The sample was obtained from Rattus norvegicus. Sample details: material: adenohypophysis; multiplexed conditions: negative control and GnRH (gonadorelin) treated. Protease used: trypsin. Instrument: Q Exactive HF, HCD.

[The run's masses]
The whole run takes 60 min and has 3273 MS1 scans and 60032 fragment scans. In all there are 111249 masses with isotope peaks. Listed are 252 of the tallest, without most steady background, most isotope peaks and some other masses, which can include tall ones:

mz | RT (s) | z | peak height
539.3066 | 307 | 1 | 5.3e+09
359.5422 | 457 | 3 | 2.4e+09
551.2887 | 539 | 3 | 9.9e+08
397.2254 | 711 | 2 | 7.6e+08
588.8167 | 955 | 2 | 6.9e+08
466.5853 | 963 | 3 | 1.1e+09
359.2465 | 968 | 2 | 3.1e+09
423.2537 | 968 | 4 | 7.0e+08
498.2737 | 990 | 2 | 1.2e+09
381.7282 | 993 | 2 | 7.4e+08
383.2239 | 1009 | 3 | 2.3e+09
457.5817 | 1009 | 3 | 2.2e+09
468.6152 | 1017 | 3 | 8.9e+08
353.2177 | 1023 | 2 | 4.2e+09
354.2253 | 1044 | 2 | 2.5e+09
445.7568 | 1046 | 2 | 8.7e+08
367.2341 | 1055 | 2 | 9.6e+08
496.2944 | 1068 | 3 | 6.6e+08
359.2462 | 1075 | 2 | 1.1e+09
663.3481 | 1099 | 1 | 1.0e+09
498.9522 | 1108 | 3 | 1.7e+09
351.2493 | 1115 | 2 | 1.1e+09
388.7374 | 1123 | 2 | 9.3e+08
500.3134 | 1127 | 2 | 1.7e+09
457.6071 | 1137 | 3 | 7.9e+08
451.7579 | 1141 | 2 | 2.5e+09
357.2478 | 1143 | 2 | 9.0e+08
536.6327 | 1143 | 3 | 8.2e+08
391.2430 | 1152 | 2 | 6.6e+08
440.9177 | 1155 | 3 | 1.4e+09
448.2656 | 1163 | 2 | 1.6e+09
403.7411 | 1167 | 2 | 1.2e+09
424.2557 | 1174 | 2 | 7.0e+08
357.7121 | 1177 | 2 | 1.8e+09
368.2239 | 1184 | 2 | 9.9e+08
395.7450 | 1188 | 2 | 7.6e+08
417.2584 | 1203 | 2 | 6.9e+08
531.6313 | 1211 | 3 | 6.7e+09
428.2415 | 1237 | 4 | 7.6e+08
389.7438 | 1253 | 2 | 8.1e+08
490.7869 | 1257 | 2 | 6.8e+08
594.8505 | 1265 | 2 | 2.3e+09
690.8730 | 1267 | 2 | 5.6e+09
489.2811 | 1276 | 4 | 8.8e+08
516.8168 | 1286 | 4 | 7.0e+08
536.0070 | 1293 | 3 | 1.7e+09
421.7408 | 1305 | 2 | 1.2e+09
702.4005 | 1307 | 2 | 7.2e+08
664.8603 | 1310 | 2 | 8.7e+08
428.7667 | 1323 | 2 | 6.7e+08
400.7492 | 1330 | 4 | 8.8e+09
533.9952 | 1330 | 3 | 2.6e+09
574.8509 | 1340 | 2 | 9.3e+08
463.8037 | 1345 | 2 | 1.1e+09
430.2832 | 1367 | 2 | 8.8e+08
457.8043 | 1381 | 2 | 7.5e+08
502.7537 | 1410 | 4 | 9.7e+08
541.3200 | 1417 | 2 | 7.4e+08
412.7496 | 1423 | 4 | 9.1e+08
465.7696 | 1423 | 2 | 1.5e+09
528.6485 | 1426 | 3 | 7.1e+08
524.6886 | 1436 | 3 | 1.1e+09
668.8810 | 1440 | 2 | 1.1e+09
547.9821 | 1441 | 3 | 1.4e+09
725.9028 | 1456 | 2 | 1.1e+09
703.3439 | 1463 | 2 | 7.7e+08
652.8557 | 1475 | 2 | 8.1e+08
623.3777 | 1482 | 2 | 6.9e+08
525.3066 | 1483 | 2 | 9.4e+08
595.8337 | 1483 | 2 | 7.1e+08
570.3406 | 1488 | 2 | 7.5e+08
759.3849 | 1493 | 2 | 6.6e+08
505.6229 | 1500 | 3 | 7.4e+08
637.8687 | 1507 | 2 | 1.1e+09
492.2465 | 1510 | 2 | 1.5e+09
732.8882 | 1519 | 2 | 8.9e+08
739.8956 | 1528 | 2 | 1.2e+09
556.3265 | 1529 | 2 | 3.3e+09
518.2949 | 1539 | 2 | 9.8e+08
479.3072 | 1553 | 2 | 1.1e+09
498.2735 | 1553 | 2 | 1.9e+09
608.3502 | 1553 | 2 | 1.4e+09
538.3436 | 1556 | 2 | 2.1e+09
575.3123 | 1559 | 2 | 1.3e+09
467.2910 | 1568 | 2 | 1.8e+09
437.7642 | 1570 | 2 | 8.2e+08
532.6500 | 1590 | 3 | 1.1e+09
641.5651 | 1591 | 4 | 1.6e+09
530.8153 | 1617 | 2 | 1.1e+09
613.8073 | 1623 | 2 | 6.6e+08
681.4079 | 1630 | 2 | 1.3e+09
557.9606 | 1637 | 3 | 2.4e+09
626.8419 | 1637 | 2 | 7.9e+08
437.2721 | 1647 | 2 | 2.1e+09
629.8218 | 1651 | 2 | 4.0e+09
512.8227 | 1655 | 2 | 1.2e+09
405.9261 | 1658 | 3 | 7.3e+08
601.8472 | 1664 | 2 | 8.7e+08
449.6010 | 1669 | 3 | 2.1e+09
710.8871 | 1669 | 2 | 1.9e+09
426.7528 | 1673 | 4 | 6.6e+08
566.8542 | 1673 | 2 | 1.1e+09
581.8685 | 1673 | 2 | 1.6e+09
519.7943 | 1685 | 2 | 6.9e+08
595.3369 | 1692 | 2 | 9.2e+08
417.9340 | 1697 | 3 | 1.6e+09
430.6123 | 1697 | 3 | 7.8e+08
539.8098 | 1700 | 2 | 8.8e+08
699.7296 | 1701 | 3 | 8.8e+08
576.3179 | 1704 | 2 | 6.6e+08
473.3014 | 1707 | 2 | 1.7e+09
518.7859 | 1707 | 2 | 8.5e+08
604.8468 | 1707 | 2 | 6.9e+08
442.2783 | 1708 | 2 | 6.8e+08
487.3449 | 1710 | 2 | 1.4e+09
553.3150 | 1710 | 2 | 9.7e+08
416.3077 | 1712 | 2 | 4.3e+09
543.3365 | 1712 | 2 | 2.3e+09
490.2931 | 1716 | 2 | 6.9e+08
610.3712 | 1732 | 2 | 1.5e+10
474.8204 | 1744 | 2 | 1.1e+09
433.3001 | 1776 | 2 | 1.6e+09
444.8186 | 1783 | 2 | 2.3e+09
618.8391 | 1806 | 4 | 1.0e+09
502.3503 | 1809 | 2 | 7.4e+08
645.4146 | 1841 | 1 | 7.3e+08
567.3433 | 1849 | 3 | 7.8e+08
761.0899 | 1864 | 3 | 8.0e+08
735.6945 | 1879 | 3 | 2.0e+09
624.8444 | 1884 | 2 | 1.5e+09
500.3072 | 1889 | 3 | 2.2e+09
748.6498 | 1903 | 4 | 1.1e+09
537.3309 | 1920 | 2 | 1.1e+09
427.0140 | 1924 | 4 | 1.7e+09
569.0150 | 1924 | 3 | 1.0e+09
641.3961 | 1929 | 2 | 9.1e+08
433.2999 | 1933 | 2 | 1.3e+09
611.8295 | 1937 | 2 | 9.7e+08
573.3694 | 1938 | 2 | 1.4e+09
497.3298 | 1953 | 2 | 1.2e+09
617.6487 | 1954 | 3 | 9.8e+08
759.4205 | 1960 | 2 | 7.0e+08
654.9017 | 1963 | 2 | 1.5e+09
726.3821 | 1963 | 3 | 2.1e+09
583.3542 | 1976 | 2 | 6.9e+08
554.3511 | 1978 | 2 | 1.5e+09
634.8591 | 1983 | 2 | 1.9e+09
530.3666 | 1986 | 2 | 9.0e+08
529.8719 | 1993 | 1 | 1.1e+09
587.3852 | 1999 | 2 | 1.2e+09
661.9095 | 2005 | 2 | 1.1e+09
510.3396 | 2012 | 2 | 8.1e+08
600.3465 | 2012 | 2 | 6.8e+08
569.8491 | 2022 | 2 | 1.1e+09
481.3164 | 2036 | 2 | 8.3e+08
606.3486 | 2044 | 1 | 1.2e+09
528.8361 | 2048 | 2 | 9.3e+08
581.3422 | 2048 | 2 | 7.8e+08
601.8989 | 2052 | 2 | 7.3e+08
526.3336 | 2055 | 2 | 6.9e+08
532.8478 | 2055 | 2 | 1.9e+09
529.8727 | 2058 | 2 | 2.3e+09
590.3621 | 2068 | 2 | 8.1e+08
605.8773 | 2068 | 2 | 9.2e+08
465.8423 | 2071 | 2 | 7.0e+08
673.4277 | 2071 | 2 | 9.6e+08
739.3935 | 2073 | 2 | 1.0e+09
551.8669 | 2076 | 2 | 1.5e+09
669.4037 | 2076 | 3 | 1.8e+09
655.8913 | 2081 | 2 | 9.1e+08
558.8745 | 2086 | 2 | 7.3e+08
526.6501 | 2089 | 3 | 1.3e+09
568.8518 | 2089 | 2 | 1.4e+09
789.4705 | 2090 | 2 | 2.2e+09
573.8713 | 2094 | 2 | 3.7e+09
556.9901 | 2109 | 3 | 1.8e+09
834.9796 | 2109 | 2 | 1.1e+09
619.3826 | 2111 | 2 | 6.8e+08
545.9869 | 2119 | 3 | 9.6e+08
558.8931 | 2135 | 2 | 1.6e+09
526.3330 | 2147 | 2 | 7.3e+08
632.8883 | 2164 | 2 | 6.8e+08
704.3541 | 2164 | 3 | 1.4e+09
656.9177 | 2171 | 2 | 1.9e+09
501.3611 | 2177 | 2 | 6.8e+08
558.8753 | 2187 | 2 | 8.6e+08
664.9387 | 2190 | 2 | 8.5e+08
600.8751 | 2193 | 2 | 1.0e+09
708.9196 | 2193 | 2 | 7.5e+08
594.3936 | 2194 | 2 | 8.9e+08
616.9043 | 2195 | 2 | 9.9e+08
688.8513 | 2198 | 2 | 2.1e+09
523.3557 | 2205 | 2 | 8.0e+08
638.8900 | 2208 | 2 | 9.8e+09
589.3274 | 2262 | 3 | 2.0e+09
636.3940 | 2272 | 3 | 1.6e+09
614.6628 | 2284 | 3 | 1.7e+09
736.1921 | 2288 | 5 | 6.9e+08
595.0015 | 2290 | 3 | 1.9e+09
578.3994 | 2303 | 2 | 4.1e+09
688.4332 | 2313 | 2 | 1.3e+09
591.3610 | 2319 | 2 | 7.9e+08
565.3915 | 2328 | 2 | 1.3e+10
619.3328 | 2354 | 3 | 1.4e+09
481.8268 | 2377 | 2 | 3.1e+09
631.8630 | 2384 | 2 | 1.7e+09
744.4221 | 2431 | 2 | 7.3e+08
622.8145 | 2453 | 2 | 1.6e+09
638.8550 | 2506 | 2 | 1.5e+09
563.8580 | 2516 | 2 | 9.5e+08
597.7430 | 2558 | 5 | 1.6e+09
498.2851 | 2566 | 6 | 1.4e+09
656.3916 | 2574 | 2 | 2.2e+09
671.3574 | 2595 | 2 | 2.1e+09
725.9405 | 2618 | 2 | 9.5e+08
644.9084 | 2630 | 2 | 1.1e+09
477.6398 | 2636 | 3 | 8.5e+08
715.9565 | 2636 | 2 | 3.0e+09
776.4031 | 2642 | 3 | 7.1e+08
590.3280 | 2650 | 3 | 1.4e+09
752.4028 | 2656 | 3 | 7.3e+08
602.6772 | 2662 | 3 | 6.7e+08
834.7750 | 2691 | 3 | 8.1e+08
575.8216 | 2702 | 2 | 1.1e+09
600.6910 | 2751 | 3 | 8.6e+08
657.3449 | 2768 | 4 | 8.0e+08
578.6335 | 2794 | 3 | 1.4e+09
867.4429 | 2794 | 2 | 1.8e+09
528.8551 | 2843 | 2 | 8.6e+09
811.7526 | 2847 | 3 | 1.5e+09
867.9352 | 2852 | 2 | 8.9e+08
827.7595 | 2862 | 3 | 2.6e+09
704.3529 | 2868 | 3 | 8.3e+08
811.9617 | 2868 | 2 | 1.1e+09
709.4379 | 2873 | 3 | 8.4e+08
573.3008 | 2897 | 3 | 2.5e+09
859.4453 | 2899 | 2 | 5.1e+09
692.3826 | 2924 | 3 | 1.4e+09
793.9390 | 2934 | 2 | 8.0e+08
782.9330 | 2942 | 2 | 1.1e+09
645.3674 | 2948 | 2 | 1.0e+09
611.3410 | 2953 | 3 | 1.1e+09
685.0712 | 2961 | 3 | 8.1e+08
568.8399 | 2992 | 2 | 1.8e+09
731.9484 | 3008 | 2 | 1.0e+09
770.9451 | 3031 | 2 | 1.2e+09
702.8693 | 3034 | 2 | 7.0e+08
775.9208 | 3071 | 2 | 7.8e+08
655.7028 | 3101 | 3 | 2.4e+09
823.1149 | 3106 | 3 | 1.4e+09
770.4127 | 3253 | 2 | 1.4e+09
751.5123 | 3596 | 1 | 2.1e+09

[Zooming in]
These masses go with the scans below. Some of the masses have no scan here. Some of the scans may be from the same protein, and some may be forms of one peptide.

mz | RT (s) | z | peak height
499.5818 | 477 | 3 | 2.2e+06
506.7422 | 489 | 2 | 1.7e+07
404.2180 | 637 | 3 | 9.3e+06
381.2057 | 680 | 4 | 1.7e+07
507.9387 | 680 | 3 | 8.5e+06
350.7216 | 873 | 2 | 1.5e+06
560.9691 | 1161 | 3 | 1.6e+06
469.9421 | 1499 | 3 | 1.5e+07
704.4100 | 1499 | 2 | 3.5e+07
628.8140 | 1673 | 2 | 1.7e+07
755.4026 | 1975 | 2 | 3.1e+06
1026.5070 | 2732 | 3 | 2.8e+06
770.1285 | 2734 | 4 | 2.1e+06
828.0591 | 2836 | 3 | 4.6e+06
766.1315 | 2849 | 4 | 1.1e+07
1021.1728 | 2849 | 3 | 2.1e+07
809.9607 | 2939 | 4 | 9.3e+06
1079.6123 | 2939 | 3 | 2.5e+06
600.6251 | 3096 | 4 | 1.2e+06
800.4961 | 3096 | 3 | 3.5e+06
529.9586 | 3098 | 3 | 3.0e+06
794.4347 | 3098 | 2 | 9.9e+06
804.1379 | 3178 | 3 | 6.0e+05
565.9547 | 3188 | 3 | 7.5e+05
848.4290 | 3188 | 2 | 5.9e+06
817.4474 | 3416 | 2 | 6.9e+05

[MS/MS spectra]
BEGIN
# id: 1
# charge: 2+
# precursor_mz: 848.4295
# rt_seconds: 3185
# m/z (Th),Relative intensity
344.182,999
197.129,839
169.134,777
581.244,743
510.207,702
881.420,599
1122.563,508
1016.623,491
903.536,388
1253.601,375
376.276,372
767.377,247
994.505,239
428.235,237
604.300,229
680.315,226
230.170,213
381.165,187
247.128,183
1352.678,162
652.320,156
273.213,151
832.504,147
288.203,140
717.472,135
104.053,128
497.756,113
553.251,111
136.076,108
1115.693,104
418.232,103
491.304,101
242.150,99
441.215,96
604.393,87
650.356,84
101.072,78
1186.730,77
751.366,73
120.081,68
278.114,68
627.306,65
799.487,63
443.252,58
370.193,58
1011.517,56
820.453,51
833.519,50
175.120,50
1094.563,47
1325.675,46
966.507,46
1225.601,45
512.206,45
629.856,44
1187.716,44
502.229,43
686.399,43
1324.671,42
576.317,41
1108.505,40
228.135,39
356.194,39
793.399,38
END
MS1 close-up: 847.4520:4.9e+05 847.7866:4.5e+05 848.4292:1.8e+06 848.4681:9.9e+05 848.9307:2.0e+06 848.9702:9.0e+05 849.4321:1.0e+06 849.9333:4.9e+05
Plausible peptides:
- [TMT6plex]-GMWYNLQMVPVE | 99%
Protein: Lysosomal alpha-glucosidase (Gaa, Q6P7A9)
Labelled peaks: y2 at 247.128, y3 at 344.182, y4 at 443.252, b2 at 418.232, b4 at 767.377, b5 at 881.420, b6 at 994.505, b7 at 1122.563, b8 at 1253.601, b9 at 1352.678, a3 at 576.317, a6 at 966.507, a7 at 1094.563, a8 at 1225.601, a9 at 1324.671, NLQ internal at 356.194, Q immonium at 101.072, M immonium at 104.053, Y immonium at 136.076, cleaved tag at 230.170, a9 isotope at 1325.675

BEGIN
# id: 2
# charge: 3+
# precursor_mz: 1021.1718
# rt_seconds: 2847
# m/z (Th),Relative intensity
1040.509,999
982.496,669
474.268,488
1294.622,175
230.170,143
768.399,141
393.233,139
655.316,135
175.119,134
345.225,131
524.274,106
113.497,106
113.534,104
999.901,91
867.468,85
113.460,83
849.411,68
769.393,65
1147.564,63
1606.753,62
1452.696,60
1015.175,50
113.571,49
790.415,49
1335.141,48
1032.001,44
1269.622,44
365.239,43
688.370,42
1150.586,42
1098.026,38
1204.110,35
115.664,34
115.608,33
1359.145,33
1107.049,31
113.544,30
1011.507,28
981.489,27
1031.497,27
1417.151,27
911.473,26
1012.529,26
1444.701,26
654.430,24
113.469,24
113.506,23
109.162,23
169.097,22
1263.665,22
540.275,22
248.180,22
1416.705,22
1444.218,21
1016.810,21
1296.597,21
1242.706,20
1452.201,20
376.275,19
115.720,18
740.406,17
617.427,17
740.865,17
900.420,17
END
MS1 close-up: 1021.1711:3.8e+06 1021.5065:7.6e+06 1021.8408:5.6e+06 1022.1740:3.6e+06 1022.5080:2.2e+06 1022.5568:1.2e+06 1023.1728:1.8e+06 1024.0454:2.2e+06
Plausible peptides:
- [TMT6plex]-YMMIVDPAISSSGPAGSYRPYDEGLR | 99%
Protein: Lysosomal alpha-glucosidase (Gaa, Q6P7A9)
Labelled peaks: y1 at 175.119, y3 at 345.225, y4 at 474.268, y7 at 849.411, y13++ at 740.865, y20++ at 1040.509, y21++ at 1098.026, y22++ at 1147.564, y23++ at 1204.110, y24++ at 1269.622, y25++ at 1335.141, b1 at 393.233, b2 at 524.274, b3 at 655.316, b4 at 768.399, b5 at 867.468, b6 at 982.496, b8 at 1150.586, b9 at 1263.665, b19++ at 1107.049, b22++ at 1294.622, b23++ at 1359.145, y15-H2O at 1606.753, y20-H2O++ at 1031.497, y20-NH3++ at 1032.001, a1 at 365.239, a4 at 740.406, precursor-H2O+++ at 1015.175, PA internal at 169.097, cleaved tag at 230.170

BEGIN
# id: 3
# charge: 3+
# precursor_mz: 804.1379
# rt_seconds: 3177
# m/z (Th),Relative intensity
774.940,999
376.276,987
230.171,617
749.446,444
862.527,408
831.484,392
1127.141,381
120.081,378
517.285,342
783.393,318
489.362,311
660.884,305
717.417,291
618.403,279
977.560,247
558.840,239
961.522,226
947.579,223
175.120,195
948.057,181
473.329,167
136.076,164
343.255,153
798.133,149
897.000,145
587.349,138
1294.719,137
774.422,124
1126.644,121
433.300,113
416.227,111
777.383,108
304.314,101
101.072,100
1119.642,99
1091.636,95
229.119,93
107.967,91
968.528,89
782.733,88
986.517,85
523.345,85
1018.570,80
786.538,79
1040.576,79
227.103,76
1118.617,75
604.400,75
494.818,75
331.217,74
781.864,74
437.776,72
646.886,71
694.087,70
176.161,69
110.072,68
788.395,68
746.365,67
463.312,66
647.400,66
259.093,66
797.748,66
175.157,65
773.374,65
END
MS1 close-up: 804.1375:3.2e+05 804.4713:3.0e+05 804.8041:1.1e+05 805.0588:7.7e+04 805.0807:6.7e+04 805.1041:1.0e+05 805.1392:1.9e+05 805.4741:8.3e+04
Plausible peptides:
- [TMT6plex]-TADK[TMT6plex]IEGFLDIMEIK[TMT6plex] | 99%
Protein: 1-phosphatidylinositol 4,5-bisphosphate phosphodiesterase gamma-2 (Plcg2, P24135)
Labelled peaks: y1 at 376.276, y2 at 489.362, y3 at 618.403, y4 at 749.446, y5 at 862.527, y6 at 977.560, y9 at 1294.719, b1 at 331.217, b3 at 517.285, b4++ at 437.776, b6++ at 558.840, b7++ at 587.349, b8++ at 660.884, b9++ at 717.417, b10++ at 774.940, b11++ at 831.484, b12++ at 897.000, b13++ at 961.522, precursor-H2O+++ at 798.133, LD internal at 229.119, F immonium at 120.081, cleaved tag at 230.171

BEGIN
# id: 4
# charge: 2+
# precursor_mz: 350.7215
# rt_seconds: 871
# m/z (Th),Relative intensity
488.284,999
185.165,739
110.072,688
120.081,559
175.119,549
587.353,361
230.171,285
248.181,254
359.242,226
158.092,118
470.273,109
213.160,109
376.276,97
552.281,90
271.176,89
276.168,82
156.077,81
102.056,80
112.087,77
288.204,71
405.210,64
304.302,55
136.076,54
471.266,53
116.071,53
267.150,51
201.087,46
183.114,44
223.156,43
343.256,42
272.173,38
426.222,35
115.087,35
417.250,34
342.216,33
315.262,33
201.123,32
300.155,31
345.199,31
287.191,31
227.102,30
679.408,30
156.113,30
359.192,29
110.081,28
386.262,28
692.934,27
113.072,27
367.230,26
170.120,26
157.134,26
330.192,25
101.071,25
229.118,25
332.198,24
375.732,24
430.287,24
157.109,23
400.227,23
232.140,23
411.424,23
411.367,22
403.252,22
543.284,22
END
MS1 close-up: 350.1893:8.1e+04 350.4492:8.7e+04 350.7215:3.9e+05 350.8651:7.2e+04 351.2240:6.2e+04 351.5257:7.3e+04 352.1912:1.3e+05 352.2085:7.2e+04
Plausible peptides: unknown

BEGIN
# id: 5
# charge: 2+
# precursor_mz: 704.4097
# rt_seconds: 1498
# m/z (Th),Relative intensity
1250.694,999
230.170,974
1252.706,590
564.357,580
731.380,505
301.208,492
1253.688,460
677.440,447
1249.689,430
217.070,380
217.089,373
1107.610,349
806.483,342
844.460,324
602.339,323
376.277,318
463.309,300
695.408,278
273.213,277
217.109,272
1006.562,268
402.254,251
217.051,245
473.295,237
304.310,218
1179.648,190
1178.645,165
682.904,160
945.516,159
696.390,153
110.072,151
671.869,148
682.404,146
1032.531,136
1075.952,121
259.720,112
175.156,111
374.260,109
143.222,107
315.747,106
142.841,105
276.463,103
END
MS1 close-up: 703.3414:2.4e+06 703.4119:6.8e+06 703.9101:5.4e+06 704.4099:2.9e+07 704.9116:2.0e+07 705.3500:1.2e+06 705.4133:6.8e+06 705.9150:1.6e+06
Plausible peptides:
- [TMT6plex]-ATAEEITSK[TMT6plex] | 99%
Protein: 2,4-dienoyl-CoA reductase [(3E)-enoyl-CoA-producing], mitochondrial (Decr1, Q64591)
Labelled peaks: y1 at 376.277, y2 at 463.309, y3 at 564.357, y4 at 677.440, y5 at 806.483, y7 at 1006.562, y8 at 1107.610, b1 at 301.208, b2 at 402.254, b3 at 473.295, b4 at 602.339, b5 at 731.380, b6 at 844.460, b7 at 945.516, b8 at 1032.531, a1 at 273.213, a2 at 374.260, precursor-H2O++ at 695.408, cleaved tag at 230.170

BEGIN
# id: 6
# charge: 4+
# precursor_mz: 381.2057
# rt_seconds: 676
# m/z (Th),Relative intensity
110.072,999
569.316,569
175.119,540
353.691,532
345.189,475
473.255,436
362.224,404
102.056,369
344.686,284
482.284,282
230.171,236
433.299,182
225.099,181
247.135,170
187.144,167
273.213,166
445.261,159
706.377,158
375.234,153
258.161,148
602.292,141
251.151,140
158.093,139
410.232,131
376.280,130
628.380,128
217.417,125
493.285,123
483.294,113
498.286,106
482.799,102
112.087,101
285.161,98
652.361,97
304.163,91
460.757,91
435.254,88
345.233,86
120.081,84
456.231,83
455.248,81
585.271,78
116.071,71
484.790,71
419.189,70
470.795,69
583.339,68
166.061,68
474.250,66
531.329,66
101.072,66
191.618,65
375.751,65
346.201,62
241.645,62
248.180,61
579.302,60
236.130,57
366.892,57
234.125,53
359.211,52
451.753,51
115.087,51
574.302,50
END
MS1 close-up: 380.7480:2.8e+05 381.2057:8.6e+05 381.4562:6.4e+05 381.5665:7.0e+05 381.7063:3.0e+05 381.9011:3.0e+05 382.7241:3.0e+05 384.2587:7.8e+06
Plausible peptides:
- [TMT6plex]-DQETLHSHGIR | 99%
Protein: RanBP-type and C3HC4-type zinc finger-containing protein 1 (Rbck1, Q62921)
Labelled peaks: y1 at 175.119, y4 at 482.284, y4++ at 241.645, y5 at 569.316, y5++ at 285.161, y6 at 706.377, y6++ at 353.691, y6+++ at 236.130, y7++ at 410.232, y8++ at 460.757, b2 at 473.255, y1-NH3 at 158.093, y6-H2O++ at 344.686, y8-H2O++ at 451.753, b2-H2O at 455.248, b2-NH3 at 456.231, b3-NH3 at 585.271, a2 at 445.261, a3 at 574.302, HS internal at 225.099, LH internal at 251.151, Q immonium at 101.072, E immonium at 102.056, H immonium at 110.072, R-NH3 immonium at 112.087, cleaved tag at 230.171

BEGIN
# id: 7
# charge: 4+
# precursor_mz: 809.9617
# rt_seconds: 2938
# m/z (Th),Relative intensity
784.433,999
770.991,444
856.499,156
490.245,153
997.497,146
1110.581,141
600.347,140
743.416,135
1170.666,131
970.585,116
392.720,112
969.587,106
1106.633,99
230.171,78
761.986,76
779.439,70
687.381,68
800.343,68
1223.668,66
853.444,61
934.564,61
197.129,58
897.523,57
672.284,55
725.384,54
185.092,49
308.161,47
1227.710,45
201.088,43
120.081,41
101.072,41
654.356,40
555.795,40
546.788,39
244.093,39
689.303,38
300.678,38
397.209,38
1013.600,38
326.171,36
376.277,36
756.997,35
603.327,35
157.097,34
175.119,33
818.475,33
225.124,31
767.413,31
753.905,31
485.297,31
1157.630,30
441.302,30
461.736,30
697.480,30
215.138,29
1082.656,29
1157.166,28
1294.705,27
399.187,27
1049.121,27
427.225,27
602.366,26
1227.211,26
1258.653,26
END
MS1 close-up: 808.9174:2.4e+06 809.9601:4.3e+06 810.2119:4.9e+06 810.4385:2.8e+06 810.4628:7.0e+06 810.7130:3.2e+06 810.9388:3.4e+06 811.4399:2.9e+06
Plausible peptides:
- [TMT6plex]-EVLGDLLLTK[TMT6plex]PTEASADQLPSPSQLR | 99%
Protein: 1-phosphatidylinositol 4,5-bisphosphate phosphodiesterase gamma-2 (Plcg2, P24135)
Labelled peaks: y1 at 175.119, y5 at 600.347, y5++ at 300.678, y6 at 687.381, y7 at 784.433, y7++ at 392.720, y8 at 897.523, b5 at 743.416, b6 at 856.499, b7 at 969.587, b10++ at 770.991, b13++ at 934.564, b15++ at 1013.600, b16++ at 1049.121, b17++ at 1106.633, b18++ at 1170.666, b19++ at 1227.211, y7-NH3 at 767.413, b10-H2O++ at 761.986, PS-CO internal at 157.097, PS internal at 185.092, LT-H2O internal at 197.129, EA internal at 201.088, LT internal at 215.138, DQ internal at 244.093, PTEA internal at 399.187, Q immonium at 101.072, cleaved tag at 230.171, b7 isotope at 970.585, b19++ isotope at 1227.710

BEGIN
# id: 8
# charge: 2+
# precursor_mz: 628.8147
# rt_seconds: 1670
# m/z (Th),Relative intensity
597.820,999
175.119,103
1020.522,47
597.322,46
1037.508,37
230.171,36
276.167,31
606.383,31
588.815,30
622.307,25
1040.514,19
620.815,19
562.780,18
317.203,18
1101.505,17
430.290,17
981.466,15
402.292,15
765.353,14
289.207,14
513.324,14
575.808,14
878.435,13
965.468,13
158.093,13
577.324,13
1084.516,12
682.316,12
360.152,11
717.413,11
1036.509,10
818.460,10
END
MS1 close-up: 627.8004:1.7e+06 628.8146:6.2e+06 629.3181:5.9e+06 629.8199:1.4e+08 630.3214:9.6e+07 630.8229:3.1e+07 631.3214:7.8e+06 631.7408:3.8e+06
Plausible peptides:
- [TMT6plex]-SDELTFC[Carbamidomethyl]R | 90%
Protein: 1-phosphatidylinositol 4,5-bisphosphate phosphodiesterase gamma-2 (Plcg2, P24135)
Labelled peaks: y1 at 175.119, b1 at 317.203, y1-NH3 at 158.093, a1 at 289.207, cleaved tag at 230.171

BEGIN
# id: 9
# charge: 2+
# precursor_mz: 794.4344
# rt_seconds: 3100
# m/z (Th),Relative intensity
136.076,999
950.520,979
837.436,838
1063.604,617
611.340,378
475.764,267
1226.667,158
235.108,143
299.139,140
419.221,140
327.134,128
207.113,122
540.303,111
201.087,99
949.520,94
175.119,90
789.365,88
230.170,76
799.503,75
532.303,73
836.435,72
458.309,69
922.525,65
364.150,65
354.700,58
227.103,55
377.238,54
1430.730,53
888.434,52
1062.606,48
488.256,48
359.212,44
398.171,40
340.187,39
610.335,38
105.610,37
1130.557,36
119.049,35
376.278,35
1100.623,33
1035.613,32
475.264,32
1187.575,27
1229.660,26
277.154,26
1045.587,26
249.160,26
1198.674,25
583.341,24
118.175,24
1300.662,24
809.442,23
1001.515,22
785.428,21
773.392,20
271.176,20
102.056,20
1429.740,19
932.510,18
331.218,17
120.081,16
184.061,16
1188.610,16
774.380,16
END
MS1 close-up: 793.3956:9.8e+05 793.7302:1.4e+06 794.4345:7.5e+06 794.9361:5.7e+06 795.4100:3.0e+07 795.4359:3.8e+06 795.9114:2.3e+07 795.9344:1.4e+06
Plausible peptides:
- [TMT6plex]-EEWDVIEGLIR | 90%
Protein: 2,4-dienoyl-CoA reductase [(3E)-enoyl-CoA-producing], mitochondrial (Decr1, Q64591)
Labelled peaks: y1 at 175.119, y4 at 458.309, y7 at 799.503, y10 at 1229.660, b1 at 359.212, b2 at 488.256, b4 at 789.365, b5 at 888.434, b6 at 1001.515, b7 at 1130.557, b8 at 1187.575, b9 at 1300.662, y2-NH3 at 271.176, a1 at 331.218, precursor-H2O++ at 785.428, E immonium at 102.056, cleaved tag at 230.170

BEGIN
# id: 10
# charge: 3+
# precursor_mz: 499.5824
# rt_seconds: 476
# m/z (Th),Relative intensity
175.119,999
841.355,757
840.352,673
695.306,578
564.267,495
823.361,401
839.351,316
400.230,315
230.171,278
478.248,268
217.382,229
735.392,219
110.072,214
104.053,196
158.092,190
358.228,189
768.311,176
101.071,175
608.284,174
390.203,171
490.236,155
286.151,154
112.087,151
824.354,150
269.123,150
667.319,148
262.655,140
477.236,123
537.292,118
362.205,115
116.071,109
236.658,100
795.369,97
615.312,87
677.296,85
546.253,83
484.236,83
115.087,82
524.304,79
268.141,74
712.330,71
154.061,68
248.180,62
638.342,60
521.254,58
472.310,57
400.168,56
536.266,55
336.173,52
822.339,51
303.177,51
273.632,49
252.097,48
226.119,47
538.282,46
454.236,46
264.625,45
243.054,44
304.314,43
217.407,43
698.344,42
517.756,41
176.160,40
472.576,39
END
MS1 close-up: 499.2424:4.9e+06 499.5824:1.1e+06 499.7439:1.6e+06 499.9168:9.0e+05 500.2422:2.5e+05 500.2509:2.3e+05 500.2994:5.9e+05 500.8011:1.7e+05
Plausible peptides:
- [TMT6plex]-QPC[Carbamidomethyl]M[Oxidation]PTHPQR | 98%
Protein: Signal transducer and activator of transcription (Stat1, F1M9D6)
Labelled peaks: y1 at 175.119, y2 at 303.177, y3 at 400.230, y4 at 537.292, y5 at 638.342, y6 at 735.392, b1 at 358.228, b3 at 615.312, y1-NH3 at 158.092, y2-NH3 at 286.151, precursor-CH4SO+++ at 478.248, Q immonium at 101.071, M immonium at 104.053, H immonium at 110.072, R-NH3 immonium at 112.087, cleaved tag at 230.171

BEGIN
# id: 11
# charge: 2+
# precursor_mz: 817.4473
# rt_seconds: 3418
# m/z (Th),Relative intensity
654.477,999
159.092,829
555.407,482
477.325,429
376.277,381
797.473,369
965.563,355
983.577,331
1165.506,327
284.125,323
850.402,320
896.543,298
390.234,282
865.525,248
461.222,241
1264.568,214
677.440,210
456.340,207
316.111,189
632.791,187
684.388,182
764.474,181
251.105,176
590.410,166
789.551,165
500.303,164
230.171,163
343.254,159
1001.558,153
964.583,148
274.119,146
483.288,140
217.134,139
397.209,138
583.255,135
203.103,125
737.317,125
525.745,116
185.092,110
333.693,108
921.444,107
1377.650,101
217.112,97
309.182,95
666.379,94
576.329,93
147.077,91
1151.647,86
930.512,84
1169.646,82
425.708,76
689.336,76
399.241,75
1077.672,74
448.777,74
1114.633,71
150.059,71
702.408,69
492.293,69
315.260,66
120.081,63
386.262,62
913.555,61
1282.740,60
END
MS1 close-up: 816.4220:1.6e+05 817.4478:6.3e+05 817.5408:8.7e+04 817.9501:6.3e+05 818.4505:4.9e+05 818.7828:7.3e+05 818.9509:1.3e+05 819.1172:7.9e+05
Plausible peptides:
- [TMT6plex]-GVNPSLVSWLTTM | 99%
Protein: Large proline-rich protein BAG6 (Bag6, Q6MG49)
Labelled peaks: y1 at 150.059, y2 at 251.105, b2 at 386.262, b3 at 500.303, b5 at 684.388, b6 at 797.473, b7 at 896.543, b8 at 983.577, b9 at 1169.646, b10 at 1282.740, b5-H2O at 666.379, b8-H2O at 965.563, b9-H2O at 1151.647, W immonium at 159.092, cleaved tag at 230.171

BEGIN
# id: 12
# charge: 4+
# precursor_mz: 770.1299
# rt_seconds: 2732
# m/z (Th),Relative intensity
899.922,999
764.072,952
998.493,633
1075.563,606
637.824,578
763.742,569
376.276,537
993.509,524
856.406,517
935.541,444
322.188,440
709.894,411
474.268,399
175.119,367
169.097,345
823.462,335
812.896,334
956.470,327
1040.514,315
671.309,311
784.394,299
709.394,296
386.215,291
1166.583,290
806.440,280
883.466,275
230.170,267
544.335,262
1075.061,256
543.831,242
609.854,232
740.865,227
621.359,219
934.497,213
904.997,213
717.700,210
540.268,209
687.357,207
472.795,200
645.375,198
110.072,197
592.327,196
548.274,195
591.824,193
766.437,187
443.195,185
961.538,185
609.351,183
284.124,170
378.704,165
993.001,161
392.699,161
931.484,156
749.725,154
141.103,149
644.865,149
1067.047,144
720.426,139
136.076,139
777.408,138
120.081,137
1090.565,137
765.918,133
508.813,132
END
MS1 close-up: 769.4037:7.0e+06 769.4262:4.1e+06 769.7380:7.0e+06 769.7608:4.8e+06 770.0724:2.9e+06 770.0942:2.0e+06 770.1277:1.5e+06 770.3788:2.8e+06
Compared with scan 2, the neutral mass is about 16.00 Da heavier. Recurring here: that scan's y1, y4, y13++ and y20++. Shifted by that mass: that scan's b2 to 540.268, b3 to 671.309, b4 to 784.394, b5 to 883.466, b6 to 998.493.
Plausible peptides:
- [TMT6plex]-YM[Oxidation]MIVDPAISSSGPAGSYRPYDEGLR | 85%
- [TMT6plex]-YMM[Oxidation]IVDPAISSSGPAGSYRPYDEGLR | 5%
Protein: Lysosomal alpha-glucosidase (Gaa, Q6P7A9)
Labelled peaks, taking the likeliest candidate: y1 at 175.119, y4 at 474.268, y13++ at 740.865, y15++ at 812.896, y16++ at 856.406, y17++ at 899.922, y18++ at 956.470, y20++ at 1040.514, b2 at 540.268, b3 at 671.309, b4 at 784.394, b5 at 883.466, b6 at 998.493, b8 at 1166.583, b6-CH4SO at 934.497, DPA internal at 284.124, Y immonium at 136.076, cleaved tag at 230.170

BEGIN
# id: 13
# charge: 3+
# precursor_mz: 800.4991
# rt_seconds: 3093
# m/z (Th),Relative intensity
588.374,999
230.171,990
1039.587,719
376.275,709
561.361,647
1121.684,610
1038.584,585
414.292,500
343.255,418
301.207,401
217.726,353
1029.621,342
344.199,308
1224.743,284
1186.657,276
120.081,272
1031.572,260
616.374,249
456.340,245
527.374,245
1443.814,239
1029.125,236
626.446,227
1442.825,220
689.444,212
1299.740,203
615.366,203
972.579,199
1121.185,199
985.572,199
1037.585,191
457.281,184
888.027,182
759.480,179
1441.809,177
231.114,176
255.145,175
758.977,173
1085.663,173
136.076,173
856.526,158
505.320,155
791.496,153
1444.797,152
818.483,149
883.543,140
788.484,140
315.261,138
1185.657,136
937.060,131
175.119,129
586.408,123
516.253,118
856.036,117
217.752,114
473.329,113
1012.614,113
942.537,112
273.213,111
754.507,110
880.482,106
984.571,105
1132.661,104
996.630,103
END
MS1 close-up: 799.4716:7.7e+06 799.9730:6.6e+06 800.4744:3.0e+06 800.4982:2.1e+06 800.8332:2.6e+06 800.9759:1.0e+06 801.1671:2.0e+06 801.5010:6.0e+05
Plausible peptides:
- [TMT6plex]-LLAVQELLDK[TMT6plex]EALEK[TMT6plex] | 99%
Protein: Endonuclease/exonuclease/phosphatase family domain-containing protein 1 (Eepd1, Q5XI74)
Labelled peaks: y1 at 376.275, y2 at 505.320, y4 at 689.444, y5 at 818.483, y6++ at 588.374, y9++ at 758.977, y12++ at 937.060, y13++ at 972.579, y14++ at 1029.125, b1 at 343.255, b2 at 456.340, b3 at 527.374, b4 at 626.446, b5 at 754.507, b6 at 883.543, b7 at 996.630, b9 at 1224.743, b10++ at 791.496, b11++ at 856.036, b14++ at 1012.614, a1 at 315.261, cleaved tag at 230.171, y9++ isotope at 759.480, y14++ isotope at 1029.621

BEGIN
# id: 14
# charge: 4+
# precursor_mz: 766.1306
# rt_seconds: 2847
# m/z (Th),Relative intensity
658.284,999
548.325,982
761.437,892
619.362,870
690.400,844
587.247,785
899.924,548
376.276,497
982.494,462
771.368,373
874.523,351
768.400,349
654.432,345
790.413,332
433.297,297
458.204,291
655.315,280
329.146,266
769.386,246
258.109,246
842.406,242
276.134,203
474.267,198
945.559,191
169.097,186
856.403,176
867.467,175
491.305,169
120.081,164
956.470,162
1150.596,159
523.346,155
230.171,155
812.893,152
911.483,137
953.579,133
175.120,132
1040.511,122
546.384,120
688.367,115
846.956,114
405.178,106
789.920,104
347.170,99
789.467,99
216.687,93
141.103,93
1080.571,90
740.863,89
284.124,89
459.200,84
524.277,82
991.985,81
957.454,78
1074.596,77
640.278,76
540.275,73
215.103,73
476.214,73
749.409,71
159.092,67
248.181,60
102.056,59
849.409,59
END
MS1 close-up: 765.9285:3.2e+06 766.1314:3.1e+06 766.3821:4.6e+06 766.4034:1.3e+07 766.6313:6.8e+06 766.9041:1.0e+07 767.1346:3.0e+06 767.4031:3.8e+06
The same neutral mass as scan 2, at another charge and at about the same time. The peaks in common include scan 2's b5, b6, b8, y1, y4, y7, y13++ and y20++.
Plausible peptides:
- [TMT6plex]-YMMIVDPAISSSGPAGSYRPYDEGLR | 99%
Protein: Lysosomal alpha-glucosidase (Gaa, Q6P7A9)
Labelled peaks: y1 at 175.120, y4 at 474.267, y7 at 849.409, y13++ at 740.863, y14++ at 769.386, y15++ at 812.893, y16++ at 856.403, y17++ at 899.924, y18++ at 956.470, y19++ at 991.985, y20++ at 1040.511, b2 at 524.277, b3 at 655.315, b4 at 768.400, b5 at 867.467, b6 at 982.494, b8 at 1150.596, DPA internal at 284.124, SSGP internal at 329.146, PAGSY internal at 476.214, E immonium at 102.056, cleaved tag at 230.171

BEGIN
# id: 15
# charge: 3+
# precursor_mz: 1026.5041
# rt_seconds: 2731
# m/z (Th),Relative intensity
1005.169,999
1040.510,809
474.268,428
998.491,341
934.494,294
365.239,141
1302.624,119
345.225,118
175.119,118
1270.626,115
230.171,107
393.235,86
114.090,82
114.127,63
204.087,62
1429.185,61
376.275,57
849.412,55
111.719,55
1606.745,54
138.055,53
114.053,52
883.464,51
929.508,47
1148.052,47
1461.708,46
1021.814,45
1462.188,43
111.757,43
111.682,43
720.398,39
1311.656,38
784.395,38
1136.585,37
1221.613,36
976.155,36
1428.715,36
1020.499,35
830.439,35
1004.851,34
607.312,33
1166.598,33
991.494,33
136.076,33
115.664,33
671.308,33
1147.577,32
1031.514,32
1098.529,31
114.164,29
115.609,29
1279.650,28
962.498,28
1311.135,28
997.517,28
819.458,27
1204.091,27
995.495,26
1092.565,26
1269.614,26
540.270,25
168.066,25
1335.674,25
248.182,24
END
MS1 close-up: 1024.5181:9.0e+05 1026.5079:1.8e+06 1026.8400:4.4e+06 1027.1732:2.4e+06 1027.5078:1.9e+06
The same neutral mass as scan 12, in a different charge state and at about the same time. Recurring here: that scan's b2, b3, b4, b5, b6, y1, y4 and y20++.
Plausible peptides:
- [TMT6plex]-YM[Oxidation]MIVDPAISSSGPAGSYRPYDEGLR | 85%
Protein: Lysosomal alpha-glucosidase (Gaa, Q6P7A9)
Labelled peaks: y1 at 175.119, y3 at 345.225, y4 at 474.268, y7 at 849.412, y20++ at 1040.510, y23++ at 1204.091, y24++ at 1269.614, b1 at 393.235, b2 at 540.270, b3 at 671.308, b4 at 784.395, b5 at 883.464, b6 at 998.491, b22++ at 1302.624, y20-H2O++ at 1031.514, b3-CH4SO at 607.312, b4-CH4SO at 720.398, b6-CH4SO at 934.494, a1 at 365.239, precursor-CH4SO+++ at 1005.169, precursor-H2O+++ at 1020.499, Y immonium at 136.076, cleaved tag at 230.171

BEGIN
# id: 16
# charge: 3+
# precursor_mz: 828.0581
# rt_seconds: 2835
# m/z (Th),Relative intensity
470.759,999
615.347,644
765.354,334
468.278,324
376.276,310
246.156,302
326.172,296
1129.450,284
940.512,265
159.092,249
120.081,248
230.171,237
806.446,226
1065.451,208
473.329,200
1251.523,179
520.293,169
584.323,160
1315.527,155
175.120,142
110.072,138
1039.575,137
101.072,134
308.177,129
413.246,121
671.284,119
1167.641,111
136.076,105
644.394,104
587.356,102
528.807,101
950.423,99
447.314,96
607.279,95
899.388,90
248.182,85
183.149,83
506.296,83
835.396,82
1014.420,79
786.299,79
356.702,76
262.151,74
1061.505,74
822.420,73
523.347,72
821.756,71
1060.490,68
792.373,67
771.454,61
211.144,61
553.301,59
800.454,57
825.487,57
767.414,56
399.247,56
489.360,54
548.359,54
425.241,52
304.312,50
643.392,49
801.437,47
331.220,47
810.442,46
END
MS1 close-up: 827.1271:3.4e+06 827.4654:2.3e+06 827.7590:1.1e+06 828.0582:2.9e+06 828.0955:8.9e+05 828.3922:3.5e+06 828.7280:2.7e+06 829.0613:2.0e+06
Plausible peptides:
- [TMT6plex]-THFPLDVQWN[Deamidated]DLDYM[Oxidation]DAR | 99%
Protein: Lysosomal alpha-glucosidase (Gaa, Q6P7A9)
Labelled peaks: y1 at 175.120, y2 at 246.156, y5 at 671.284, y7 at 899.388, y8 at 1014.420, y9 at 1129.450, y10 at 1315.527, b1 at 331.220, b2 at 468.278, b3 at 615.347, b3++ at 308.177, b4++ at 356.702, b5 at 825.487, b5++ at 413.246, b6 at 940.512, b6++ at 470.759, b7 at 1039.575, b7++ at 520.293, b8 at 1167.641, b8++ at 584.323, b15++ at 1061.505, y7-CH4SO at 835.396, y8-CH4SO at 950.423, y9-CH4SO at 1065.451, y10-CH4SO at 1251.523, a3 at 587.356, PL-CO internal at 183.149, PL internal at 211.144, PLD internal at 326.172, PLDV internal at 425.241, PLDVQ internal at 553.301, Q immonium at 101.072, H immonium at 110.072, F immonium at 120.081, Y immonium at 136.076, W immonium at 159.092, cleaved tag at 230.171

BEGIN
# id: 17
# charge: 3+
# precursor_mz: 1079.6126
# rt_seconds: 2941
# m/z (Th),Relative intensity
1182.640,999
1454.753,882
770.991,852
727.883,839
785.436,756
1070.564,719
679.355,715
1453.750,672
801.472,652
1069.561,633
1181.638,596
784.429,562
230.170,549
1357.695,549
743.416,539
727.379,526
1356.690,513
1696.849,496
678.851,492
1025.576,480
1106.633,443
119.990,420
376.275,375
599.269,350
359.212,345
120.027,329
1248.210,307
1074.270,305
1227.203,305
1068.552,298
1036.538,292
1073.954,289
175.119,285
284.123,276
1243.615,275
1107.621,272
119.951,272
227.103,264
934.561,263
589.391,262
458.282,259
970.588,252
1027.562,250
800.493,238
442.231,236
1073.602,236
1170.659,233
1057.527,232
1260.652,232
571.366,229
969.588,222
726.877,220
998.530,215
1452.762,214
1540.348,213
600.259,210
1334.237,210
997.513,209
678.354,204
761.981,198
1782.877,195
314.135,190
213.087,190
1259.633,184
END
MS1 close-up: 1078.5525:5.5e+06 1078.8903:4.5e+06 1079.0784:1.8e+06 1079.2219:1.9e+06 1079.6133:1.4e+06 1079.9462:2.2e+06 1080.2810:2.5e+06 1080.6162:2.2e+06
Same neutral mass as scan 7, in a different charge state and at about the same time. The peaks in common include scan 7's b7, b10++, b13++, b17++, b18++, b19++, y1 and y7.
Plausible peptides:
- [TMT6plex]-EVLGDLLLTK[TMT6plex]PTEASADQLPSPSQLR | 90%
Protein: 1-phosphatidylinositol 4,5-bisphosphate phosphodiesterase gamma-2 (Plcg2, P24135)
Labelled peaks: y1 at 175.119, y7 at 784.429, y9 at 1025.576, y16 at 1696.849, y17++ at 1027.562, b1 at 359.212, b2 at 458.282, b3 at 571.366, b5 at 743.416, b7 at 969.588, b10++ at 770.991, b13++ at 934.561, b17++ at 1106.633, b18++ at 1170.659, b19++ at 1227.203, y18-NH3++ at 1069.561, b10-H2O++ at 761.981, precursor-H2O+++ at 1073.602, cleaved tag at 230.170, b7 isotope at 970.588

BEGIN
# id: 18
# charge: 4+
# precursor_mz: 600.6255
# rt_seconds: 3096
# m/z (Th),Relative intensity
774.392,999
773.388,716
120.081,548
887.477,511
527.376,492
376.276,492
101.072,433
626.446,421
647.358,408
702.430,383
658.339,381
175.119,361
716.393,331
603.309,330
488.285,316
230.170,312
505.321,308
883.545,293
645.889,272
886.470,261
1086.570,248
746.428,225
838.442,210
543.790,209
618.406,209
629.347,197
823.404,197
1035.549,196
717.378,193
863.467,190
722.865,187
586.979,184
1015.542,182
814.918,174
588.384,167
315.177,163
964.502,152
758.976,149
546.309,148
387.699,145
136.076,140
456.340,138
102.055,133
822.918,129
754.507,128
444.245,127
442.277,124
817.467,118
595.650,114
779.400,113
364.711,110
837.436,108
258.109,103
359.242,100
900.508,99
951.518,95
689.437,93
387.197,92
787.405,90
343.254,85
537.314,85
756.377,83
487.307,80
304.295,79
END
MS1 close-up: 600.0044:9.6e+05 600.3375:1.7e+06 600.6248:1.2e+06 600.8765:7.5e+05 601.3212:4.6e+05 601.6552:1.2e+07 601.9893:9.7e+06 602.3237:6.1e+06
Same neutral mass as scan 13, at another charge and at about the same time. Recurring here: scan 13's b4, b5, b6, y1, y2, y4, y6++ and y9++.
Plausible peptides:
- [TMT6plex]-LLAVQELLDK[TMT6plex]EALEK[TMT6plex] | 99%
Protein: Endonuclease/exonuclease/phosphatase family domain-containing protein 1 (Eepd1, Q5XI74)
Labelled peaks: y1 at 376.276, y2 at 505.321, y3 at 618.406, y4 at 689.437, y6++ at 588.384, y7++ at 645.889, y8++ at 702.430, y9++ at 758.976, b1 at 343.254, b2 at 456.340, b3 at 527.376, b4 at 626.446, b5 at 754.507, b6 at 883.545, y2-H2O at 487.307, Q immonium at 101.072, E immonium at 102.055, cleaved tag at 230.170

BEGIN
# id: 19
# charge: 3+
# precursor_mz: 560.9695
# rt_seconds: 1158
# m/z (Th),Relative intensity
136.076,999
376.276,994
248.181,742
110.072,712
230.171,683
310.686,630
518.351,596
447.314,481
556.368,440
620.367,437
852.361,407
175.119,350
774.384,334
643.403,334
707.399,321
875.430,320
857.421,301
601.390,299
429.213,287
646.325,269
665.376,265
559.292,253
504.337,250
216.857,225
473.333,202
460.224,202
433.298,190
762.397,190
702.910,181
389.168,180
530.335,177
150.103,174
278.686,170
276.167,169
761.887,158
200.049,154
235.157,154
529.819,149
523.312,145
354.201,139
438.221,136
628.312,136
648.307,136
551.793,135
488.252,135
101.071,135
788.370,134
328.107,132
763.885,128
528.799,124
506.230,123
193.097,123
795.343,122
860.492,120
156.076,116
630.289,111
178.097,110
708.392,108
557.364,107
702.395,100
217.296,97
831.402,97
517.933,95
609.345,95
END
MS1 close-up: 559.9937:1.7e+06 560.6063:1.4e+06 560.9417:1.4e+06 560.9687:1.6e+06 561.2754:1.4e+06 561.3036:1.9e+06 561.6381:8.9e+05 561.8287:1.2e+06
Plausible peptides:
- [TMT6plex]-EEASQTVSPM[Oxidation]K[TMT6plex] | 99%
Protein: PML nuclear body scaffold (Pml, F1M589)
Labelled peaks: y1 at 376.276, y2 at 523.312, y3 at 620.367, y3++ at 310.686, y4 at 707.399, y4++ at 354.201, b2 at 488.252, b3 at 559.292, b4 at 646.325, b5 at 774.384, b6 at 875.430, y3-CH4SO at 556.368, y3-CH4SO++ at 278.686, y4-CH4SO at 643.403, b4-H2O at 628.312, b6-H2O at 857.421, Q immonium at 101.071, cleaved tag at 230.171

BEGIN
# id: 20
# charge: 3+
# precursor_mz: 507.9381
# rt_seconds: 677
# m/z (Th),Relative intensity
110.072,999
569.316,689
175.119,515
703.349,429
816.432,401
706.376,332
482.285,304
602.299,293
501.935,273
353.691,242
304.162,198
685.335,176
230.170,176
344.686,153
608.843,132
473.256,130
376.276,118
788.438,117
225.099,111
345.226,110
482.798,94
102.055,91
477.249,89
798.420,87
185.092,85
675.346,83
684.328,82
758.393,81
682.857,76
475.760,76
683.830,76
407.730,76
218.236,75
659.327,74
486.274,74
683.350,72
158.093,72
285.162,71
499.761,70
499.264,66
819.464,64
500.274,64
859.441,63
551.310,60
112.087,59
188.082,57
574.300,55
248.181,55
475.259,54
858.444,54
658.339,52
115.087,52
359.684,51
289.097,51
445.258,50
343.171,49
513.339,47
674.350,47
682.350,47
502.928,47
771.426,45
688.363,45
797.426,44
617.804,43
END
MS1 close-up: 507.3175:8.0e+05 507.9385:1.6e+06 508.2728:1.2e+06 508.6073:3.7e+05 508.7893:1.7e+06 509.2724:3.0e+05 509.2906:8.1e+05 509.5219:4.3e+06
The same neutral mass as scan 6, at another charge and at about the same time. Recurring here: that scan's b2, y1, y4, y5, y5++, y6 and y6++.
Plausible peptides:
- [TMT6plex]-DQETLHSHGIR | 99%
Protein: RanBP-type and C3HC4-type zinc finger-containing protein 1 (Rbck1, Q62921)
Labelled peaks: y1 at 175.119, y3 at 345.226, y4 at 482.285, y5 at 569.316, y5++ at 285.162, y6 at 706.376, y6++ at 353.691, y7 at 819.464, b2 at 473.256, b3 at 602.299, b4 at 703.349, b5 at 816.432, b6++ at 477.249, b9++ at 617.804, b10++ at 674.350, y1-NH3 at 158.093, y5-H2O at 551.310, y6-H2O at 688.363, y6-H2O++ at 344.686, b4-H2O at 685.335, b5-H2O at 798.420, a2 at 445.258, a3 at 574.300, a5 at 788.438, precursor-H2O+++ at 501.935, HS internal at 225.099, E immonium at 102.055, H immonium at 110.072, R-NH3 immonium at 112.087, cleaved tag at 230.170

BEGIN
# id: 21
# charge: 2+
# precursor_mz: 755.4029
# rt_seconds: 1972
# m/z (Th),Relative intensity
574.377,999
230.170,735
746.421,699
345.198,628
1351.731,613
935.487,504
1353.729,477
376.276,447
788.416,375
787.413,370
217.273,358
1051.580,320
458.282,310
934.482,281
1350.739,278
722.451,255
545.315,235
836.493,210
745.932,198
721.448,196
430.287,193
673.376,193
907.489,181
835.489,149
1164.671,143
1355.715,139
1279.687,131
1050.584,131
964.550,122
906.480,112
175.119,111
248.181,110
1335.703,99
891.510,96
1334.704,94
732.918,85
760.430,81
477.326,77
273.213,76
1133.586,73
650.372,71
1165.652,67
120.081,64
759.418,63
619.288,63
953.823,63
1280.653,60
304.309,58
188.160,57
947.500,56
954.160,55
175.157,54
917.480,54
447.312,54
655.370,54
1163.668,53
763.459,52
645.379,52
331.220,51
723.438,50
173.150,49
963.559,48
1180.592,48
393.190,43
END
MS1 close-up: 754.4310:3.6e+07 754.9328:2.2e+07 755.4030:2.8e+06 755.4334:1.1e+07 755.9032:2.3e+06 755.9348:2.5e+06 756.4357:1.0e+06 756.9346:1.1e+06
Plausible peptides:
- [TMT6plex]-TGYVLQPESMR | 90%
Protein: 1-phosphatidylinositol 4,5-bisphosphate phosphodiesterase gamma-2 (Plcg2, P24135)
Labelled peaks: y1 at 175.119, y3 at 393.190, y5 at 619.288, b1 at 331.220, b4 at 650.372, b5 at 763.459, b6 at 891.510, b10 at 1335.703, cleaved tag at 230.170
Likely co-fragmented peptide: [TMT6plex]-DISQNFPTK[TMT6plex]/2 at m/z 754.43, with y1 at 376.276, b2 at 458.282, y2 at 477.326, b3 at 545.315, y3 at 574.377, b4 at 673.376, y4 at 721.448, b5 at 787.413, y5 at 835.489, b6 at 934.482, y7 at 1050.584, y8 at 1163.668

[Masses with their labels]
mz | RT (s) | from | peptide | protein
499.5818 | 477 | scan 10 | [TMT6plex]-QPC[Carbamidomethyl]M[Oxidation]PTHPQR | Stat1
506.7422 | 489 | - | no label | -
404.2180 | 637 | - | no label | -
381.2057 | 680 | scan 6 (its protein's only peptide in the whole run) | [TMT6plex]-DQETLHSHGIR | Rbck1 (rests on one peptide)
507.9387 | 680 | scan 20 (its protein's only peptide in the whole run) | [TMT6plex]-DQETLHSHGIR | Rbck1 (rests on one peptide)
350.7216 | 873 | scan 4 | no label | -
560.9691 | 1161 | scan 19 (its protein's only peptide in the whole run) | [TMT6plex]-EEASQTVSPM[Oxidation]K[TMT6plex] | Pml (rests on one peptide)
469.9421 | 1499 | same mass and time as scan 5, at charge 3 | [TMT6plex]-ATAEEITSK[TMT6plex] | Decr1
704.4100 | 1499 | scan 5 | [TMT6plex]-ATAEEITSK[TMT6plex] | Decr1
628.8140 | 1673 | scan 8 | [TMT6plex]-SDELTFC[Carbamidomethyl]R | Plcg2
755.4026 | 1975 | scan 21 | [TMT6plex]-TGYVLQPESMR | Plcg2
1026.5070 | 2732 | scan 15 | [TMT6plex]-YM[Oxidation]MIVDPAISSSGPAGSYRPYDEGLR | Gaa
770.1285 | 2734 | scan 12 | [TMT6plex]-YM[Oxidation]MIVDPAISSSGPAGSYRPYDEGLR (site uncertain) | Gaa
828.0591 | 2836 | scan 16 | [TMT6plex]-THFPLDVQWN[Deamidated]DLDYM[Oxidation]DAR | Gaa
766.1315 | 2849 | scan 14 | [TMT6plex]-YMMIVDPAISSSGPAGSYRPYDEGLR | Gaa
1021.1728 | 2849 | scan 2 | [TMT6plex]-YMMIVDPAISSSGPAGSYRPYDEGLR | Gaa
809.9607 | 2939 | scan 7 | [TMT6plex]-EVLGDLLLTK[TMT6plex]PTEASADQLPSPSQLR | Plcg2
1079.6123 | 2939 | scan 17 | [TMT6plex]-EVLGDLLLTK[TMT6plex]PTEASADQLPSPSQLR | Plcg2
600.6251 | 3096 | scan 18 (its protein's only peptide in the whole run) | [TMT6plex]-LLAVQELLDK[TMT6plex]EALEK[TMT6plex] | Eepd1 (rests on one peptide)
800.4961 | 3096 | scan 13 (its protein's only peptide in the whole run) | [TMT6plex]-LLAVQELLDK[TMT6plex]EALEK[TMT6plex] | Eepd1 (rests on one peptide)
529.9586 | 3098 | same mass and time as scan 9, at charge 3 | [TMT6plex]-EEWDVIEGLIR | Decr1
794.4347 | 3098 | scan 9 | [TMT6plex]-EEWDVIEGLIR | Decr1
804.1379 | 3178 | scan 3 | [TMT6plex]-TADK[TMT6plex]IEGFLDIMEIK[TMT6plex] | Plcg2
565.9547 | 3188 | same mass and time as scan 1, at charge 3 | [TMT6plex]-GMWYNLQMVPVE | Gaa
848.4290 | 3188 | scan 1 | [TMT6plex]-GMWYNLQMVPVE | Gaa
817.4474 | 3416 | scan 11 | [TMT6plex]-GVNPSLVSWLTTM | Bag6

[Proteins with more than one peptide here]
- Scans 1, 2, 12, 14, 15 and 16: 3 peptides of Lysosomal alpha-glucosidase (Gaa, Q6P7A9). These scans cover residues 394-411, 438-463 and 770-781 of its 953 residues.
- Scans 3, 7, 8, 17 and 21: 4 peptides of 1-phosphatidylinositol 4,5-bisphosphate phosphodiesterase gamma-2 (Plcg2, P24135). These scans cover residues 57-71, 423-448, 785-792 and 1034-1044 of its 1265 residues.
- Scans 5 and 9: 2 peptides of 2,4-dienoyl-CoA reductase [(3E)-enoyl-CoA-producing], mitochondrial (Decr1, Q64591). These scans cover residues 98-106 and 320-330 of its 335 residues.